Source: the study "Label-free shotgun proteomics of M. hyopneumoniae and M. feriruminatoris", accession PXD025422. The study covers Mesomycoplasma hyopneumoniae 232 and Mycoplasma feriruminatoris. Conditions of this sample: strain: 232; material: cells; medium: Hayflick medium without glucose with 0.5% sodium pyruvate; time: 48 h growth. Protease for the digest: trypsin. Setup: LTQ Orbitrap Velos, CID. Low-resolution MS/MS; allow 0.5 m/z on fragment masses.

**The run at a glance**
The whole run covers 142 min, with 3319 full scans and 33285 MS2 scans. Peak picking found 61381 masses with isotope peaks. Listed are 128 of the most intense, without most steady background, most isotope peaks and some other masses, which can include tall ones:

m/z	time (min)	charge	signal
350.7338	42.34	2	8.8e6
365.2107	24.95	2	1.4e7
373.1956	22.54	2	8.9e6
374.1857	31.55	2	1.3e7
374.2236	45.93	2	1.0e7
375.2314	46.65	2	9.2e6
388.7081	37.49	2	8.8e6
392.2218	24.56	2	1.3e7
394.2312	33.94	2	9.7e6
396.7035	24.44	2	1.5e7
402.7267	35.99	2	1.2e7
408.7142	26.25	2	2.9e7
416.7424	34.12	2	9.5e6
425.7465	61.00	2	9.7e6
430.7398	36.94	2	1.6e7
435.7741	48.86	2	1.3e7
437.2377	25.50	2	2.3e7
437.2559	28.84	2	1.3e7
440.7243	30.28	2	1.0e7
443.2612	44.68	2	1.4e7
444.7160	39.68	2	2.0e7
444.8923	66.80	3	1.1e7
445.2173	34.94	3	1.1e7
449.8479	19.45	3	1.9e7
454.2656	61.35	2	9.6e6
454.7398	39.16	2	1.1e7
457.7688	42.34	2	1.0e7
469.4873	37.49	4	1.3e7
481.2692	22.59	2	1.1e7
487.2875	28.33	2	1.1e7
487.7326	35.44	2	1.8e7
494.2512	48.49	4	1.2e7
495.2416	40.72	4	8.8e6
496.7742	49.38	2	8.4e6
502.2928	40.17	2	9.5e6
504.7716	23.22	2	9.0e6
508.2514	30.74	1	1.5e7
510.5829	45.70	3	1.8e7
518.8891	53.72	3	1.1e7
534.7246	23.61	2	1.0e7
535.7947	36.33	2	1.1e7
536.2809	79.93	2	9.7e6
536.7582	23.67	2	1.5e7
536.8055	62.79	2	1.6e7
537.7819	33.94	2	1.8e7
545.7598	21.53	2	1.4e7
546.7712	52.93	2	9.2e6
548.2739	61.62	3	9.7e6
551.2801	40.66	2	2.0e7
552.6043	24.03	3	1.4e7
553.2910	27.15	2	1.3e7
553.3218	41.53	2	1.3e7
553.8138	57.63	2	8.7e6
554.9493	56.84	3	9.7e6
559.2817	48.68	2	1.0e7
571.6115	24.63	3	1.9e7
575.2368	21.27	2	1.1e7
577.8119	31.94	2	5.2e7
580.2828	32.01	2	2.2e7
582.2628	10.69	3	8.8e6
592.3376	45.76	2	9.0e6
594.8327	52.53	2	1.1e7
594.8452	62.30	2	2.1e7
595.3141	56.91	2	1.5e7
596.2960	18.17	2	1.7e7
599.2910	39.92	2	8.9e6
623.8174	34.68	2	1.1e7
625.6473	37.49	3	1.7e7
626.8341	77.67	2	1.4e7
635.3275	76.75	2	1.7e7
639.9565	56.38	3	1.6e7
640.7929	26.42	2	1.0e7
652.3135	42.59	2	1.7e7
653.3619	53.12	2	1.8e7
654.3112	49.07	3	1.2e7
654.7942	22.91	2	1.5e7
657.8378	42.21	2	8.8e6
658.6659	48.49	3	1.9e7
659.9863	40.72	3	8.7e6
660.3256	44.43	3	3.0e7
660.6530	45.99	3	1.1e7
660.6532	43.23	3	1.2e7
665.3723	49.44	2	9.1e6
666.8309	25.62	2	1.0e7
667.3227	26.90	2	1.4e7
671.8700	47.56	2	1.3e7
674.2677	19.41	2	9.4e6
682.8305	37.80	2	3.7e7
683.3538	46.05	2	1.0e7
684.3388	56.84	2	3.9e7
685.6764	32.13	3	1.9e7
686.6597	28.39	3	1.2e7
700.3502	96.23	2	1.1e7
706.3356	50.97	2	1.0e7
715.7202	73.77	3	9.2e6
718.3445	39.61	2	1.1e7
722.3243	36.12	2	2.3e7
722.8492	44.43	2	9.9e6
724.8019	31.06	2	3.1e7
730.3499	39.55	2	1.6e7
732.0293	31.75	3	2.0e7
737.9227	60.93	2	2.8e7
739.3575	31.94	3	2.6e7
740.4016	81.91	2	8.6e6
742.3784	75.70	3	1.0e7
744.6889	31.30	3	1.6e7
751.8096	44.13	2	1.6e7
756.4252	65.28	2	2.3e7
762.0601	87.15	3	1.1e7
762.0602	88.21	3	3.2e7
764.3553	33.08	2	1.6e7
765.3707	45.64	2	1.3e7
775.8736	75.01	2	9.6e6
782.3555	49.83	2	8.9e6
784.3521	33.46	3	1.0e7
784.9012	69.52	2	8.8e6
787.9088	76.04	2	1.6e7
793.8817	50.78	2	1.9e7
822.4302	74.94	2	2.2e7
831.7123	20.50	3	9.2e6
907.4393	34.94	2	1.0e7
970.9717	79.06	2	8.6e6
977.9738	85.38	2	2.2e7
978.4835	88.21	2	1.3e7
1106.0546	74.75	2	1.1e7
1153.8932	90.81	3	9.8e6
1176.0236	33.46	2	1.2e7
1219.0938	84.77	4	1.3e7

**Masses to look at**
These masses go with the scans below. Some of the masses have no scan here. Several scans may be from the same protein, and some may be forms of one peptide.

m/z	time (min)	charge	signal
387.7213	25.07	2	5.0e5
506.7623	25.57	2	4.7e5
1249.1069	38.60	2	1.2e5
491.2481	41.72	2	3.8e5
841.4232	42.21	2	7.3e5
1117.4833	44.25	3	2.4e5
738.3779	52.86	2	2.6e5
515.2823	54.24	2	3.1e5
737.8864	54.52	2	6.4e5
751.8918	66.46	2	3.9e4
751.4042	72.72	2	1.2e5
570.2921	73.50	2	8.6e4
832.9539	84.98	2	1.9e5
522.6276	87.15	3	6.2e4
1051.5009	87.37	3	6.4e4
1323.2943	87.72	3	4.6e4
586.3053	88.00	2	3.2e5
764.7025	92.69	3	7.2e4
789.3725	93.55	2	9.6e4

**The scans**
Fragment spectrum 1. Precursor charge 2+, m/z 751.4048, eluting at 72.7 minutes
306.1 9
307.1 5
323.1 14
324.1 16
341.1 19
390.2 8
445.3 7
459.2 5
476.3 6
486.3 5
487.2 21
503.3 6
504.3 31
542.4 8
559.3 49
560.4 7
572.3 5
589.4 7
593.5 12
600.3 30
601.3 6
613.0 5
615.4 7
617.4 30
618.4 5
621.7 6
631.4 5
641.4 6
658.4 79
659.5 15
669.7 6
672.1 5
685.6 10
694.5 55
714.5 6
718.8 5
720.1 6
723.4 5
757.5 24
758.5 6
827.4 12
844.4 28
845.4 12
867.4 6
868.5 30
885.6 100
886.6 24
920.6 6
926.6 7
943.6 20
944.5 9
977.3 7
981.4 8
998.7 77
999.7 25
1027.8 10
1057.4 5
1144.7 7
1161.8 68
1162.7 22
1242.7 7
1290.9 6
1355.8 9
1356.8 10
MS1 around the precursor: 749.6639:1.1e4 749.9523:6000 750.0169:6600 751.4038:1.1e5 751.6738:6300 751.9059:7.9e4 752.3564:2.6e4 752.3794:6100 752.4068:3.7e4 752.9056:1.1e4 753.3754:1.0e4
Ion assignments:
* 885.6 = y(8)
* 658.4 = y(6)
* 998.7 = y(9)
* 1161.8 = y(10)
* 694.5 = y(12)++
* 559.3 = y(5)
* 504.3 = b(4)
* 868.5 = y(8)-NH3
* 600.3 = b(5)-NH3
* 617.4 = b(5)
* 844.4 = b(7)
* 999.7 = y(9) isotope
* 886.6 = y(8) isotope
* 757.5 = y(7)
* 1162.7 = y(10) isotope
* 487.2 = b(4)-NH3
* 943.6 = b(8)
* 341.1 = b(3)
* 324.1 = b(3)-NH3
* 659.5 = y(6) isotope
* 323.1 = b(3)-H2O
* 845.4 = b(7) isotope
* 827.4 = b(7)-NH3
* 685.6 = y(12)-H2O++
* 1355.8 = b(12)
* 944.5 = b(8) isotope
* 542.4 = y(5)-NH3
* 560.4 = y(5) isotope
* 1242.7 = b(11)
* 1144.7 = y(10)-NH3
* 589.4 = a(5)
* 926.6 = b(8)-NH3
* 445.3 = y(4)
* 758.5 = y(7) isotope
* 601.3 = b(5)-NH3 isotope
* 1290.9 = y(11)
* 476.3 = a(4)
* 641.4 = y(6)-NH3
* 486.3 = b(4)-H2O
* 618.4 = b(5) isotope
* 1057.4 = b(9)
Potential peptides:
- NPEYIQVVNNAIK: 0.99
Protein: DUF1410 domain-containing protein (mhp447, Q600K8, Mesomycoplasma hyopneumoniae)

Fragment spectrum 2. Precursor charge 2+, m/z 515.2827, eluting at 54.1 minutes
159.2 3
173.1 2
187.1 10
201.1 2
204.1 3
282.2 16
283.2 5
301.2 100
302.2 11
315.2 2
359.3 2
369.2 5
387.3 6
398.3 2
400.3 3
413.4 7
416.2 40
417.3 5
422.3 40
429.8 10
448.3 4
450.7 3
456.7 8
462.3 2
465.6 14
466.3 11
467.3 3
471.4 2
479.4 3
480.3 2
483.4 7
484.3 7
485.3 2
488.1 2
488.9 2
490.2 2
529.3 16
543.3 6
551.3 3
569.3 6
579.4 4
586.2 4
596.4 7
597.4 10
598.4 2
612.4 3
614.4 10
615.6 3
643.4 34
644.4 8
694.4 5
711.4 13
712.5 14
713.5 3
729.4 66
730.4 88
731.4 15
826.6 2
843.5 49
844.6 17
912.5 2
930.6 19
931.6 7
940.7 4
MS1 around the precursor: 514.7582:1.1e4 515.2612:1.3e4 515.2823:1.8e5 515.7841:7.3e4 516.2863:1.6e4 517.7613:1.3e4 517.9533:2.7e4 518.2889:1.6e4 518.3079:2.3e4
Ion assignments:
* 301.2 = y(3)
* 730.4 = y(7)
* 729.4 = b(7)
* 843.5 = y(8)
* 416.2 = y(4)
* 422.3 = y(8)++
* 643.4 = y(6)
* 930.6 = y(9)
* 844.6 = y(8) isotope
* 282.2 = b(3)-H2O
* 529.3 = y(5)
* 731.4 = y(7) isotope
* 712.5 = b(7)-NH3 or y(7)-H2O
* 711.4 = b(7)-H2O
* 597.4 = b(6)-NH3
* 614.4 = b(6)
* 187.1 = b(2)
* 644.4 = y(6) isotope
* 484.3 = b(5)-NH3
* 483.4 = b(5)-H2O
* 931.6 = y(9) isotope
* 596.4 = b(6)-H2O
* 387.3 = b(4)
* 369.2 = b(4)-H2O
* 417.3 = y(4) isotope
* 204.1 = y(2)
* 159.2 = a(2)
* 615.6 = b(6) isotope
* 398.3 = y(4)-H2O
* 912.5 = y(9)-H2O
* 485.3 = b(5)-NH3 isotope
* 598.4 = b(6)-NH3 isotope
* 359.3 = a(4)
Potential peptides:
- VSLSNLDPGK: 0.99
Protein: DUF1410 domain-containing protein (mhp447, Q600K8, Mesomycoplasma hyopneumoniae)

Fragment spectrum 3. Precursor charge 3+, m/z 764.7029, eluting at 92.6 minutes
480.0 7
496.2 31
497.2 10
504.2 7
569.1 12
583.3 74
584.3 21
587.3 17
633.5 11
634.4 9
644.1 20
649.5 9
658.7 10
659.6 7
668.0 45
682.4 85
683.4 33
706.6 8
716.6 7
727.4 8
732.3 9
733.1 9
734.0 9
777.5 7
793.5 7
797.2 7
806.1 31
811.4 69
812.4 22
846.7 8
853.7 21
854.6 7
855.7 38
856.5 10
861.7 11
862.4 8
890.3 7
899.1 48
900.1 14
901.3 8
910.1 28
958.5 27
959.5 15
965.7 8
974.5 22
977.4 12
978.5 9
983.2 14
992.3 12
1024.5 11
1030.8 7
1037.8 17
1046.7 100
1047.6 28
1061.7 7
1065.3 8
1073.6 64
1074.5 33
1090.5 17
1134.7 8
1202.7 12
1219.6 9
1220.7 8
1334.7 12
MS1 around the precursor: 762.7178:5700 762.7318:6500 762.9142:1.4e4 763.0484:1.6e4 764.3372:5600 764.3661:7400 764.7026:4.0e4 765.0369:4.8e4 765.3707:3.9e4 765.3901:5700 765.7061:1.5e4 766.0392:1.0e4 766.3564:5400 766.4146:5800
Ion assignments:
* 1046.7 = y(18)++
* 682.4 = y(6)
* 583.3 = y(5)
* 811.4 = y(7)
* 1073.6 = b(19)++ or y(9)
* 899.1 = b(16)++
* 668.0 = b(12)++
* 855.7 = b(15)++
* 683.4 = y(6) isotope
* 806.1 = b(14)++
* 496.2 = y(4)
* 910.1 = y(15)++
* 958.5 = y(8)
* 812.4 = y(7) isotope
* 974.5 = y(16)++
* 853.7 = y(14)++
* 584.3 = y(5) isotope
* 1090.5 = b(10)
* 587.3 = b(6)
* 992.3 = b(18)++
* 1334.7 = b(12)
* 977.4 = b(9)
* 1202.7 = y(10)
* 497.2 = y(4) isotope
* 978.5 = b(9) isotope
* 1219.6 = b(11)
* 649.5 = y(11)-H2O++
* 732.3 = b(13)-H2O++
* 1220.7 = b(11) isotope
* 965.7 = y(16)-H2O++
* 862.4 = b(8)
* 480.0 = y(8)++
* 793.5 = y(7)-H2O
Potential peptides:
- AEGSEIKFDLEDFEVSSVYK: 0.99
Protein: DUF1410 domain-containing protein (mhp447, Q600K8, Mesomycoplasma hyopneumoniae)

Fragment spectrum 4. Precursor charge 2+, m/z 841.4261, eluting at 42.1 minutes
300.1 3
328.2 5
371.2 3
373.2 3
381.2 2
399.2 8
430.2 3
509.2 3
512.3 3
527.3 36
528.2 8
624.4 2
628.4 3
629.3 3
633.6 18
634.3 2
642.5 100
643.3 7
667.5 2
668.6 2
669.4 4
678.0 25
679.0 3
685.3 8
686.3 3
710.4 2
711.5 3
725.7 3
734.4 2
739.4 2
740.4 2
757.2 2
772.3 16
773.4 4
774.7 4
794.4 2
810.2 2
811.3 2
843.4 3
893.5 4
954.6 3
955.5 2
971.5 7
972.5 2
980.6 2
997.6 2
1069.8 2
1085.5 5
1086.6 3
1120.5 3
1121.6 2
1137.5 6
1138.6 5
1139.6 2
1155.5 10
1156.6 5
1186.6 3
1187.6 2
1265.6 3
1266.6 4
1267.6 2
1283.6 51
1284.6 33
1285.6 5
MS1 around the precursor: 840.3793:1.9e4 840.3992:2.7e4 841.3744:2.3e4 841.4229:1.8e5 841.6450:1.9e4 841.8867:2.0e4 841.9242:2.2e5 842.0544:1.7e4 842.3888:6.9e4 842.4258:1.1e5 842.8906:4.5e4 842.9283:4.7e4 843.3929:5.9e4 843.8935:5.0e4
Ion assignments:
* 642.5 = y(13)++
* 1283.6 = y(13)
* 527.3 = y(5)
* 1284.6 = y(13) isotope
* 678.0 = y(14)++
* 633.6 = y(13)-H2O++
* 772.3 = y(8)
* 1155.5 = b(12)
* 685.3 = y(7)
* 399.2 = b(4)
* 528.2 = y(5) isotope
* 971.5 = y(10)
* 1137.5 = b(12)-H2O
* 328.2 = b(3)
* 1156.6 = b(12) isotope
* 1085.5 = y(11)
* 773.4 = y(8) isotope
* 1266.6 = y(13)-NH3
* 893.5 = b(9)-NH3
* 509.2 = y(5)-H2O
* 843.4 = y(9)
* 1265.6 = y(13)-H2O
* 1086.6 = y(11) isotope
* 686.3 = y(7) isotope
* 711.5 = b(7)
* 300.1 = a(3)
* 371.2 = a(4)
* 628.4 = y(6)
* 373.2 = y(3)
* 430.2 = y(4)
* 1186.6 = y(12)
* 381.2 = b(4)-H2O
* 1267.6 = y(13)-NH3 isotope
* 1187.6 = y(12) isotope
* 972.5 = y(10) isotope
Potential peptides:
- VDLAPTNQASGTPGPEK: 0.99
Protein: DUF1410 domain-containing protein (mhp447, Q600K8, Mesomycoplasma hyopneumoniae)

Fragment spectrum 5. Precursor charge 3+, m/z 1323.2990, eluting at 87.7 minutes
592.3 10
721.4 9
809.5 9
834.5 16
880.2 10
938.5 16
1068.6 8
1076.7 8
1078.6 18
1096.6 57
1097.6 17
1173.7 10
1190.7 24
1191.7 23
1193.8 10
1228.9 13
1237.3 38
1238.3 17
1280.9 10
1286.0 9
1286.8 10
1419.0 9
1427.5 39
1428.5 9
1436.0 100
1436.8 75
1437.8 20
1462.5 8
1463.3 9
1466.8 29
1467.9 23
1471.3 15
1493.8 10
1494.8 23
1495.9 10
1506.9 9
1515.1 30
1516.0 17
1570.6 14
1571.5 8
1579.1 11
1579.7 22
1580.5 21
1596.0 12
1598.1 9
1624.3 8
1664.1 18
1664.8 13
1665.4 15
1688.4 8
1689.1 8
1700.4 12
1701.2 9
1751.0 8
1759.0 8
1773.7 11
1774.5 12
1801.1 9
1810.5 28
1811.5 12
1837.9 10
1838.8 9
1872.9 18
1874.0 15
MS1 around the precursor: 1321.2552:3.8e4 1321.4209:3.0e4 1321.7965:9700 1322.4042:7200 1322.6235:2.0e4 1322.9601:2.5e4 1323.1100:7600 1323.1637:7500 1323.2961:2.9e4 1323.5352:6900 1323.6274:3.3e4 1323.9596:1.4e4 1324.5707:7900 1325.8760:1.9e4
Ion assignments:
* 1436.0 = y(25)++
* 1096.6 = b(10)
* 1427.5 = y(25)-H2O++
* 1237.3 = y(21)++
* 1466.8 = y(12)
* 1810.5 = b(32)++
* 1190.7 = y(10)
* 1467.9 = y(12) isotope
* 1579.7 = y(28)++
* 1078.6 = b(10)-H2O
* 1097.6 = b(10) isotope
* 938.5 = b(8)
* 834.5 = y(7)
* 1664.8 = y(30)++
* 1700.4 = y(31)++
* 1773.7 = y(32)++
* 592.3 = y(5)
* 880.2 = y(14)++
* 1493.8 = b(14)
* 1193.8 = b(11)
* 721.4 = y(6)
* 809.5 = b(7)
* 1068.6 = a(10)
* 1759.0 = y(14)
* 1751.0 = b(17)
* 1688.4 = b(30)++
* 1076.7 = y(9)
Potential peptides:
- KYEFAGLESAPGQDSGLTELN(deam)YEYLNNKLEEDSNK via the M+1 peak: 0.55
- KYEFAGLESAPGQ(deam)DSGLTELNYEYLNNKLEEDSNK via the M+1 peak: 0.15
- KYEFAGLESAPGQDSGLTELNYEYLNNKLEEDSNK via the M+2 peak: 0.10
Protein: DUF1410 domain-containing protein (mhp447, Q600K8, Mesomycoplasma hyopneumoniae)

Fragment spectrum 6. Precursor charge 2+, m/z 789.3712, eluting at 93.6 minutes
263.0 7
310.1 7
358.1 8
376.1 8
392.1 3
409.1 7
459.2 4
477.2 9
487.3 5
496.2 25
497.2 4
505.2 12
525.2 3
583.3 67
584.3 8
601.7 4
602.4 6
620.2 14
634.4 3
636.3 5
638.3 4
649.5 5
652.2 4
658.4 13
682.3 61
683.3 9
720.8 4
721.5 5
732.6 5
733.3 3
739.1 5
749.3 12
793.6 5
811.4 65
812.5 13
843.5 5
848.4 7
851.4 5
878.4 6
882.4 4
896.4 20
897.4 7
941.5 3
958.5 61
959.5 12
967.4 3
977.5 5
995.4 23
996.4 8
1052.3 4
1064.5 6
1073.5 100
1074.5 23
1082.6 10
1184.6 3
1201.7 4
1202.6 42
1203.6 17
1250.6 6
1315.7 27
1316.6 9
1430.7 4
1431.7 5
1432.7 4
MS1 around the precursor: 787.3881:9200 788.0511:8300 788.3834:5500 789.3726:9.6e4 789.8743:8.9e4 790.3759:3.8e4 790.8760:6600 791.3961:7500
Against scan 3, the neutral mass is about 714.36 Da lighter. Shared peaks include that scan's y(4), y(5), y(6), y(7), y(8) and y(10). Shifted by that mass: scan 3's b(9) to 263.0 (b(2) here), b(10) to 376.1 (b(3) here), b(11) to 505.2 (b(4) here), b(12) to 620.2 (b(5) here).
Ion assignments:
* 1073.5 = y(9)
* 583.3 = y(5)
* 811.4 = y(7)
* 682.3 = y(6)
* 958.5 = y(8)
* 1202.6 = y(10)
* 1315.7 = y(11)
* 496.2 = y(4)
* 995.4 = b(8)
* 1074.5 = y(9) isotope
* 896.4 = b(7)
* 1203.6 = y(10) isotope
* 620.2 = b(5)
* 658.4 = y(11)++
* 812.5 = y(7) isotope
* 959.5 = y(8) isotope
* 505.2 = b(4)
* 749.3 = b(6)-H2O
* 1082.6 = b(9)
* 683.3 = y(6) isotope
* 1316.6 = y(11) isotope
* 477.2 = a(4)
* 358.1 = b(3)-H2O
* 584.3 = y(5) isotope
* 376.1 = b(3)
* 996.4 = b(8) isotope
* 263.0 = b(2)
* 409.1 = y(3)
* 310.1 = y(2)
* 897.4 = b(7) isotope
* 1250.6 = b(11)-H2O
* 878.4 = b(7)-H2O
* 1064.5 = b(9)-H2O
* 977.5 = b(8)-H2O
* 1431.7 = b(12)
* 487.3 = b(4)-H2O
* 601.7 = y(10)++
* 1430.7 = y(12)
* 497.2 = y(4) isotope
* 1432.7 = b(12) isotope
* 1184.6 = y(10)-H2O
* 967.4 = a(8)
* 392.1 = y(3)-NH3
* 941.5 = y(8)-NH3
Potential peptides:
- FDLEDFEVSSVYK: 0.99
Protein: DUF1410 domain-containing protein (mhp447, Q600K8, Mesomycoplasma hyopneumoniae)

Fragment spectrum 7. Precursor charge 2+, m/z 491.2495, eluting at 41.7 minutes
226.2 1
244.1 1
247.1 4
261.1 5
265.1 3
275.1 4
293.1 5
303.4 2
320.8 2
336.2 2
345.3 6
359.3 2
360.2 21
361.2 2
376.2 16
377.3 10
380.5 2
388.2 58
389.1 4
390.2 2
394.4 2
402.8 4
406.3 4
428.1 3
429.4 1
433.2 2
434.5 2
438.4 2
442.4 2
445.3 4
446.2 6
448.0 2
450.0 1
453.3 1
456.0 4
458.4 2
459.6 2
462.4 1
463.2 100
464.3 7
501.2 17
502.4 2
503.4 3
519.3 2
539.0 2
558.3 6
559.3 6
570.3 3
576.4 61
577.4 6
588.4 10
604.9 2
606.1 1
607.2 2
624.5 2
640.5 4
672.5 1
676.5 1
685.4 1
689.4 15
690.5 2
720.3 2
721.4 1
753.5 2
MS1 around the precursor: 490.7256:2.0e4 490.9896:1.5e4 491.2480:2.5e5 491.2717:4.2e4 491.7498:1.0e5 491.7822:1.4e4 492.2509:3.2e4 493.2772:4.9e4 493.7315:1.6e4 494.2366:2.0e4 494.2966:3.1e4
Ion assignments:
* 463.2 = y(4)
* 576.4 = y(5)
* 388.2 = b(3)-H2O
* 501.2 = b(4)-H2O
* 376.2 = y(3)
* 689.4 = y(6)
* 588.4 = b(5)-H2O
* 464.3 = y(4) isotope
* 446.2 = y(4)-NH3
* 558.3 = y(5)-H2O
* 577.4 = y(5) isotope
* 293.1 = b(2)
* 261.1 = y(2)
* 389.1 = b(3)-H2O isotope
* 445.3 = y(4)-H2O
* 275.1 = b(2)-H2O
* 406.3 = b(3)
* 265.1 = a(2)
* 502.4 = b(4)-H2O isotope
* 519.3 = b(4)
* 690.5 = y(6) isotope
Potential peptides:
- EYILSDNK: 0.99
Protein: DUF1410 domain-containing protein (mhp447, Q600K8, Mesomycoplasma hyopneumoniae)

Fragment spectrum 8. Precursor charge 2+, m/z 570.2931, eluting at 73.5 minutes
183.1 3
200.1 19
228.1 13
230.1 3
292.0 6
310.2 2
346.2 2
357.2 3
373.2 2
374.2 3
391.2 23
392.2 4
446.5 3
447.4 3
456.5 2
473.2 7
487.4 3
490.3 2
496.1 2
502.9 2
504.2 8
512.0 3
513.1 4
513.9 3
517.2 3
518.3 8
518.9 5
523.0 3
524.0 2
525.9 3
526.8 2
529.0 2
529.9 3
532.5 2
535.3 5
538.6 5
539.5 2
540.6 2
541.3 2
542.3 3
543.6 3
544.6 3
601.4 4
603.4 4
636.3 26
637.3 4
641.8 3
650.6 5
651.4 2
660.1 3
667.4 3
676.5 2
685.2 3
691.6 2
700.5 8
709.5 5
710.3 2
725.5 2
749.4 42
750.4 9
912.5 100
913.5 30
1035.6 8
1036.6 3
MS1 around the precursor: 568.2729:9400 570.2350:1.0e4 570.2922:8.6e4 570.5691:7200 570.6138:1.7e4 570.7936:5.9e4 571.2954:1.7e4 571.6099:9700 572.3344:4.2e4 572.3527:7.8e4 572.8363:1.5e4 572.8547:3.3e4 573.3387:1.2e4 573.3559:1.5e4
Ion assignments:
* 912.5 = y(6)
* 749.4 = y(5)
* 913.5 = y(6) isotope
* 636.3 = y(4)
* 391.2 = b(3)
* 200.1 = a(2)
* 228.1 = b(2)
* 750.4 = y(5) isotope
* 504.2 = b(4)
* 473.2 = y(3)
* 637.3 = y(4) isotope
* 392.2 = b(3) isotope
* 374.2 = b(3)-NH3
* 667.4 = b(5)
* 373.2 = b(3)-H2O
* 310.2 = y(2)
Potential peptides:
- NLYLYYYK: 0.99
Protein: DUF1410 domain-containing protein (mhp447, Q600K8, Mesomycoplasma hyopneumoniae)

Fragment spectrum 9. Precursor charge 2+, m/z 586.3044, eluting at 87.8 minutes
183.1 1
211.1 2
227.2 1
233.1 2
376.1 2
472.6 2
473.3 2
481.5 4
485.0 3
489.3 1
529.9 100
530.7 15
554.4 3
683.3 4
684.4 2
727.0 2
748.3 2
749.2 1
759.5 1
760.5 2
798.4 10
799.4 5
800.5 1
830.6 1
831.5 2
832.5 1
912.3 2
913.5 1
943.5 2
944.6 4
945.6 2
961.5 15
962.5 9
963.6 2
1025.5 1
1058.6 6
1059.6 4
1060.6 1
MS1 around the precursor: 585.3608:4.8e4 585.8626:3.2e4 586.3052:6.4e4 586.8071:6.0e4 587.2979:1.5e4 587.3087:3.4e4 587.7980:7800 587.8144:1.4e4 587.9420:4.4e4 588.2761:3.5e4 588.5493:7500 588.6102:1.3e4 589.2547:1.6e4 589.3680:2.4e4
Ion assignments:
* 529.9 = y(8)++
* 961.5 = y(7)
* 798.4 = y(6)
* 962.5 = y(7) isotope
* 1058.6 = y(8)
* 799.4 = y(6) isotope
* 944.6 = y(7)-NH3
* 481.5 = y(7)++
* 1059.6 = y(8) isotope
* 683.3 = y(5)
* 554.4 = y(4)
* 912.3 = b(7)
* 684.4 = y(5) isotope
* 945.6 = y(7)-NH3 isotope
* 489.3 = b(4)
* 1025.5 = b(8)
* 913.5 = b(7) isotope
Potential peptides:
- LPYDEFFIK: 0.99
Protein: DUF1410 domain-containing protein (mhp447, Q600K8, Mesomycoplasma hyopneumoniae)

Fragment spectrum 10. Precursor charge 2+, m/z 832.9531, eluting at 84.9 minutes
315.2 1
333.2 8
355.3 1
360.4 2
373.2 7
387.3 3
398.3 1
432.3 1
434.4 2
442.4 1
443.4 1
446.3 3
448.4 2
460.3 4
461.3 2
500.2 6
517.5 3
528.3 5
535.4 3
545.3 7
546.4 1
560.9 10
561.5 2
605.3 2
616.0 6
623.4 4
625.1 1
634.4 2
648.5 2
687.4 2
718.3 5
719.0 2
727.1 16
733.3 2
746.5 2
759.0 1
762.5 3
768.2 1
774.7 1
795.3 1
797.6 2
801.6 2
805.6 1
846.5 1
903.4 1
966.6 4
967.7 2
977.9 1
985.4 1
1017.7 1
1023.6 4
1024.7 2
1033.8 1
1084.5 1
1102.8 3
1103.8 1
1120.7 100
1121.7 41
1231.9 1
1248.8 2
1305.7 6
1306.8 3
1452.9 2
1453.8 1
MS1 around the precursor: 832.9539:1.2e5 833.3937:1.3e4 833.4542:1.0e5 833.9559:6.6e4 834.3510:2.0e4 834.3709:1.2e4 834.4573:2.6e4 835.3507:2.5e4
Ion assignments:
* 1120.7 = y(11)
* 1121.7 = y(11) isotope
* 727.1 = y(14)++
* 560.9 = y(11)++
* 545.3 = b(5)
* 616.0 = y(12)-H2O++
* 1305.7 = y(13)
* 528.3 = b(5)-NH3
* 1023.6 = y(10)
* 966.6 = y(9)
* 1306.8 = y(13) isotope
* 762.5 = y(7)
* 535.4 = y(5)
* 1024.7 = y(10) isotope
* 967.7 = y(9) isotope
* 546.4 = b(5) isotope
Potential peptides:
- LVFGQPGFGNLSSTIK: 0.99
Protein: DUF1410 domain-containing protein (mhp447, Q600K8, Mesomycoplasma hyopneumoniae)

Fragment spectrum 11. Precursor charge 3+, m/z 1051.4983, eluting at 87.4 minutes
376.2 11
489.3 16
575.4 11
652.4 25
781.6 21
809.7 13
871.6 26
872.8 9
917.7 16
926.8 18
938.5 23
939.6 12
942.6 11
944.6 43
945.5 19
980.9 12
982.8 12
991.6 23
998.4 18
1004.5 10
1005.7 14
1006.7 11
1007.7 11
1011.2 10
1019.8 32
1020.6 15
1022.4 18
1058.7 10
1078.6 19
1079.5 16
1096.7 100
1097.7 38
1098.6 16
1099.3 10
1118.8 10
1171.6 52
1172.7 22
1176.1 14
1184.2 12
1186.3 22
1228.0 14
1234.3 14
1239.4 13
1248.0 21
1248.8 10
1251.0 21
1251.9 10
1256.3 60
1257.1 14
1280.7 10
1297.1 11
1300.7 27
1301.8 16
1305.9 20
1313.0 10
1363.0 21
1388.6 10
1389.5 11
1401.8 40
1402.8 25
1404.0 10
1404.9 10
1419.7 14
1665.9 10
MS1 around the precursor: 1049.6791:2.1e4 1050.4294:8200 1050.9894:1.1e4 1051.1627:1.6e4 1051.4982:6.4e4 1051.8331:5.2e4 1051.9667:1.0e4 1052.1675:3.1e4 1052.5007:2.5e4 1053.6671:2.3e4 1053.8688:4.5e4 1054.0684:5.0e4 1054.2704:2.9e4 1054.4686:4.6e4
Ion assignments:
* 1096.7 = b(10)
* 1171.6 = y(9)
* 944.6 = y(7)
* 1401.8 = y(11)
* 1097.7 = b(10) isotope
* 1019.8 = y(18)-H2O++
* 1300.7 = y(10)
* 1402.8 = y(11) isotope
* 652.4 = y(5)
* 938.5 = b(8)
* 1186.3 = b(22)++
* 1172.7 = y(9) isotope
* 781.6 = y(6) or a(7)
* 1251.0 = b(23)++
* 945.5 = y(7) isotope
* 1078.6 = b(10)-H2O
* 926.8 = b(18)++
* 1301.8 = y(10) isotope
* 1079.5 = b(10)-H2O isotope
* 489.3 = y(4)
* 917.7 = b(18)-H2O++
* 809.7 = b(7)
* 939.6 = b(8) isotope
* 1007.7 = b(9)-H2O
* 376.2 = y(3)
* 942.6 = y(16)-H2O++
* 1388.6 = b(25)++
* 1058.7 = y(8)
Potential peptides:
- KYEFAGLESAPGQDSGLTELNYEYLN(deam)NK via the M+1 peak: 0.75
- KYEFAGLESAPGQ(deam)DSGLTELNYEYLNN(deam)K: 0.05
Protein: DUF1410 domain-containing protein (mhp447, Q600K8, Mesomycoplasma hyopneumoniae), if the peptide is right

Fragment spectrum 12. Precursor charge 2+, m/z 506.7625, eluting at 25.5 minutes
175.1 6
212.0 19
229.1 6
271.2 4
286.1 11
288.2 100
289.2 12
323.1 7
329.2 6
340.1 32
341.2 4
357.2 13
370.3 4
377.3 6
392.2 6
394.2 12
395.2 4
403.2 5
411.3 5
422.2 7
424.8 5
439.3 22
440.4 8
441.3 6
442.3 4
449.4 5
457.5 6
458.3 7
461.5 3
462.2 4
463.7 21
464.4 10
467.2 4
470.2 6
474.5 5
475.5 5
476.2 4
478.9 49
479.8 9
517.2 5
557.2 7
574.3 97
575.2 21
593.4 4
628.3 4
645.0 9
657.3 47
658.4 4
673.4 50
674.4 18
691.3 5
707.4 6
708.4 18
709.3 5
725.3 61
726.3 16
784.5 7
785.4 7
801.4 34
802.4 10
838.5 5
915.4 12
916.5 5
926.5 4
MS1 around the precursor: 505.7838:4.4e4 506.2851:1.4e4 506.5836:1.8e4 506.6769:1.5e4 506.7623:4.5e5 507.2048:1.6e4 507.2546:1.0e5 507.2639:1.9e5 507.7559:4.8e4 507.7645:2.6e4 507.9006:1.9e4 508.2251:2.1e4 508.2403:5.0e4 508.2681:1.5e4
Ion assignments:
* 288.2 = y(2)
* 574.3 = y(5)
* 725.3 = b(7)
* 673.4 = y(6)
* 801.4 = y(7)
* 340.1 = b(3)
* 439.3 = b(4)
* 575.2 = y(5) isotope
* 212.0 = b(2)
* 708.4 = b(7)-NH3
* 674.4 = y(6) isotope
* 726.3 = b(7) isotope
* 915.4 = y(8)
* 802.4 = y(7) isotope
* 440.4 = b(4) isotope
* 458.3 = y(8)++
* 323.1 = b(3)-NH3
* 422.2 = b(4)-NH3
* 784.5 = y(7)-NH3
* 557.2 = y(5)-NH3
* 707.4 = b(7)-H2O
* 175.1 = y(1)
* 916.5 = y(8) isotope
* 411.3 = a(4)
* 517.2 = y(4)
* 709.3 = b(7)-NH3 isotope
* 403.2 = y(3)
* 838.5 = b(8)
* 271.2 = y(2)-NH3
Potential peptides:
- PNQVGNDIR: 0.99
Protein: DUF1410 domain-containing protein (mhp447, Q600K8, Mesomycoplasma hyopneumoniae)

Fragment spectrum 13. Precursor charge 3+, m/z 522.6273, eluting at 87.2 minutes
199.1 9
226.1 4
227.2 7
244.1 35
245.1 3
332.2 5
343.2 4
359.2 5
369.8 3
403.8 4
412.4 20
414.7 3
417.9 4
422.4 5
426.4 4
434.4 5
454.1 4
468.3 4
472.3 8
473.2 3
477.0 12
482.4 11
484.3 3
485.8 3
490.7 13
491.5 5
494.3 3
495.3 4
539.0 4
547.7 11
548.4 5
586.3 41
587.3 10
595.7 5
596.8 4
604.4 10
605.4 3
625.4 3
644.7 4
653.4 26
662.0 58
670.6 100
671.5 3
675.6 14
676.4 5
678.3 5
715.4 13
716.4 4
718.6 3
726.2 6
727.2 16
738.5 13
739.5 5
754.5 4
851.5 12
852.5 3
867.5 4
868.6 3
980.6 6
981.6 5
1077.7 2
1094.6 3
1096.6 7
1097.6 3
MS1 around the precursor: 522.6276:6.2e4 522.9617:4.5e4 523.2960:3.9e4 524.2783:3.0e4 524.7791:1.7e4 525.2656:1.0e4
Ion assignments:
* 670.6 = y(11)++
* 662.0 = b(11)++
* 586.3 = y(5)
* 244.1 = y(2)
* 727.2 = y(12)++
* 490.7 = b(8)++
* 715.4 = y(6)
* 738.5 = b(6)
* 851.5 = b(7)
* 547.7 = b(9)++
* 587.3 = y(5) isotope
* 604.4 = b(10)++
* 199.1 = a(2)
* 472.3 = y(4)
* 980.6 = b(8)
* 739.5 = b(6) isotope
* 981.6 = b(8) isotope
* 359.2 = y(3)
* 716.4 = y(6) isotope
* 426.4 = b(7)++
* 369.8 = b(6)++
* 852.5 = b(7) isotope
* 1094.6 = b(9)
* 414.7 = y(7)++
* 473.2 = y(4) isotope
Potential peptides:
- LILHFNLENLDPK: 0.99
Protein: DUF1410 domain-containing protein (mhp447, Q600K8, Mesomycoplasma hyopneumoniae)

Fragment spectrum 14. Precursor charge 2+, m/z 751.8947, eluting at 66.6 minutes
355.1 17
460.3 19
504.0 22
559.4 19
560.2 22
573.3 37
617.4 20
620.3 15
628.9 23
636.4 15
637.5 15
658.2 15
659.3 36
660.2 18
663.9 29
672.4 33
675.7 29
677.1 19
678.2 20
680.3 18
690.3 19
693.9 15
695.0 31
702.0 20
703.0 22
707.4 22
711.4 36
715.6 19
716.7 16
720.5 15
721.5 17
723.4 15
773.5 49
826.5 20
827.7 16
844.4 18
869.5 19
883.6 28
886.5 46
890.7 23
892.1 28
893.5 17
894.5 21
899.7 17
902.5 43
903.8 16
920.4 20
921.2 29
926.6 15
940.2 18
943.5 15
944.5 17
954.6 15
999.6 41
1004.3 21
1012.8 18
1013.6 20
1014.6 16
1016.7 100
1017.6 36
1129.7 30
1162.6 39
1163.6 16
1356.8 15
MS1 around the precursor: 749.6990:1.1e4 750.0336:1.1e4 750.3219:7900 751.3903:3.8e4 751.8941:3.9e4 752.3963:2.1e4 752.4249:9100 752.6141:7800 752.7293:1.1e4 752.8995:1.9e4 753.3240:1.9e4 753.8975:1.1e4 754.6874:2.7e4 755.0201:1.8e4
Relative to scan 1, this peptide measures about 0.98 Da heavier. Recurring here: that scan's b(4), b(7), b(8) and y(12)++.
Ion assignments:
* 886.5 = y(8)
* 999.6 = y(9)
* 1162.6 = y(10)
* 659.3 = y(6)
* 695.0 = y(12)++
* 560.2 = y(5)
* 504.0 = b(4)
* 869.5 = y(8)-NH3
* 844.4 = b(7)
* 660.2 = y(6) isotope
* 1163.6 = y(10) isotope
* 943.5 = b(8)
Potential peptides:
- NPEYIQVVNN(deam)AIK: 0.65
- NPEYIQVVN(deam)NAIK: 0.35
Protein: DUF1410 domain-containing protein (mhp447, Q600K8, Mesomycoplasma hyopneumoniae)

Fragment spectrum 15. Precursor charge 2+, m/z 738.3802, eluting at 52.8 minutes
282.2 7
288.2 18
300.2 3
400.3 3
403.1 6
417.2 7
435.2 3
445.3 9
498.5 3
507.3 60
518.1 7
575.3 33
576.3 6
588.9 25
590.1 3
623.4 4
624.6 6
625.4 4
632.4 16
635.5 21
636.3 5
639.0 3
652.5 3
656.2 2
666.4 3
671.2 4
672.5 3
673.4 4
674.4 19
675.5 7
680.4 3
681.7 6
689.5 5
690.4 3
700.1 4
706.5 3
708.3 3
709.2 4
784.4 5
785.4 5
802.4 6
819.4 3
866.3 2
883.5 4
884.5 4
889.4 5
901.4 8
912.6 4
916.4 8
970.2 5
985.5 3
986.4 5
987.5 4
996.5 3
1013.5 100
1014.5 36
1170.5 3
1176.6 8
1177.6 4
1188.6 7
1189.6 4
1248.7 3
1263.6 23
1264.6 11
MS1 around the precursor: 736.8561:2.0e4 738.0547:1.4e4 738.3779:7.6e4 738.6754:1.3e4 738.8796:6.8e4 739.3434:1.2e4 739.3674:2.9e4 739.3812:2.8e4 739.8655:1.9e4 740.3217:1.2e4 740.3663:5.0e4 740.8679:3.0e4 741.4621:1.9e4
Compared with scan 12, this peptide measures about 463.24 Da heavier. Recurring here: that scan's y(2) and y(3). Moved by the same mass: scan 12's b(7) to 1188.6 (b(11) here).
Ion assignments:
* 1013.5 = y(9)
* 507.3 = y(9)++
* 1014.5 = y(9) isotope
* 575.3 = y(5)
* 588.9 = y(10)++
* 1263.6 = y(11)
* 674.4 = y(6) or b(6)
* 288.2 = y(2)
* 632.4 = y(11)++
* 1264.6 = y(11) isotope
* 445.3 = b(4)-H2O
* 916.4 = y(8)
* 1176.6 = y(10)
* 901.4 = b(8)
* 518.1 = y(4)
* 1188.6 = b(11)
* 282.2 = b(3)-H2O
* 576.3 = y(5) isotope
* 403.1 = y(3)
* 1177.6 = y(10) isotope
* 883.5 = b(8)-H2O
* 1189.6 = b(11) isotope
* 435.2 = a(4)
* 300.2 = b(3)
* 996.5 = y(9)-NH3
* 1170.5 = b(11)-H2O
Potential peptides:
- IVSYPNQVGN(deam)DIR: 0.98
Protein: DUF1410 domain-containing protein (mhp447, Q600K8, Mesomycoplasma hyopneumoniae)

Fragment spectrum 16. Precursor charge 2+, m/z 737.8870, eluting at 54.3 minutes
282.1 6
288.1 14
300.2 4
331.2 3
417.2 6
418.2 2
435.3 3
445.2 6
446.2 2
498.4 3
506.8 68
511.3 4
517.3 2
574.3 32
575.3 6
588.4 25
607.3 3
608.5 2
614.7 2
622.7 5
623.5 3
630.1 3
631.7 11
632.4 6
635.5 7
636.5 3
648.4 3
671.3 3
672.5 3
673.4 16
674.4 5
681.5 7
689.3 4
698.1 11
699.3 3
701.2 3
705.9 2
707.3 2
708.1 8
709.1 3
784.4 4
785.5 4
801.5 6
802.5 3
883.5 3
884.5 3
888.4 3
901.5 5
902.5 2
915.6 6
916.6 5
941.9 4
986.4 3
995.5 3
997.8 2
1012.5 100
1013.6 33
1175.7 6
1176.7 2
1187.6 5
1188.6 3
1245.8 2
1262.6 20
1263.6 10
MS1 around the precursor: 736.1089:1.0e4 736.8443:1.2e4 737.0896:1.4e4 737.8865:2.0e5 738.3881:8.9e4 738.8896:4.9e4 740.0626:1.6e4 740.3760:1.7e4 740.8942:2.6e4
Compared with scan 15, the neutral mass is about 0.99 Da lighter. Shared peaks include that scan's b(3), b(8), y(2) and y(10)++.
Ion assignments:
* 1012.5 = y(9)
* 506.8 = y(9)++
* 1013.6 = y(9) isotope
* 574.3 = y(5)
* 588.4 = y(10)++
* 1262.6 = y(11)
* 673.4 = y(6)
* 288.1 = y(2)
* 631.7 = y(11)++
* 1263.6 = y(11) isotope
* 681.5 = y(12)++
* 445.2 = b(4)-H2O
* 282.1 = b(3)-H2O
* 575.3 = y(5) isotope
* 915.6 = y(8)
* 801.5 = y(7)
* 1175.7 = y(10)
* 674.4 = b(6)
* 901.5 = b(8)
* 1187.6 = b(11)
* 300.2 = b(3)
* 435.3 = a(4)
* 883.5 = b(8)-H2O
* 995.5 = y(9)-NH3
* 1188.6 = b(11) isotope
* 802.5 = b(7)
* 902.5 = b(8) isotope
* 1176.7 = y(10) isotope
* 517.3 = y(4)
Potential peptides:
- IVSYPNQVGNDIR: 0.99
Protein: DUF1410 domain-containing protein (mhp447, Q600K8, Mesomycoplasma hyopneumoniae)

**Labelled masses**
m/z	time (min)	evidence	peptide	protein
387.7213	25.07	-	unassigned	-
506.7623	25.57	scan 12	PNQVGNDIR	mhp447
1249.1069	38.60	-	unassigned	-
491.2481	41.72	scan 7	EYILSDNK	mhp447
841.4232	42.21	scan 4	VDLAPTNQASGTPGPEK	mhp447
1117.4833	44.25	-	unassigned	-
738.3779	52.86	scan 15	IVSYPNQVGN(deam)DIR	mhp447
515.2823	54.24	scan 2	VSLSNLDPGK	mhp447
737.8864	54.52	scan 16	IVSYPNQVGNDIR	mhp447
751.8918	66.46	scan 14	NPEYIQVVNN(deam)AIK (site uncertain)	mhp447
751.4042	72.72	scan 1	NPEYIQVVNNAIK	mhp447
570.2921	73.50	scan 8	NLYLYYYK	mhp447
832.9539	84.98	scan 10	LVFGQPGFGNLSSTIK	mhp447
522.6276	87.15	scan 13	LILHFNLENLDPK	mhp447
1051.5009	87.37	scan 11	KYEFAGLESAPGQDSGLTELNYEYLN(deam)NK via the M+1 peak (uncertain)	mhp447, if the peptide is right
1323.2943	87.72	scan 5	KYEFAGLESAPGQDSGLTELN(deam)YEYLNNKLEEDSNK via the M+1 peak (uncertain)	mhp447
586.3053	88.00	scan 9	LPYDEFFIK	mhp447
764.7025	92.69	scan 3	AEGSEIKFDLEDFEVSSVYK	mhp447
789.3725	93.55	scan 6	FDLEDFEVSSVYK	mhp447

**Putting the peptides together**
- Scans 1, 2, 3, 4, 5, 6, 7, 8, 9, 10, 12, 13, 14, 15 and 16: 13 peptides of DUF1410 domain-containing protein (mhp447, Q600K8, Mesomycoplasma hyopneumoniae). These scans cover residues 555-562, 577-596, 624-632, 675-707, 709-729, 810-822 and 858-915 of its 3969 residues. Scan 11 may belong here too.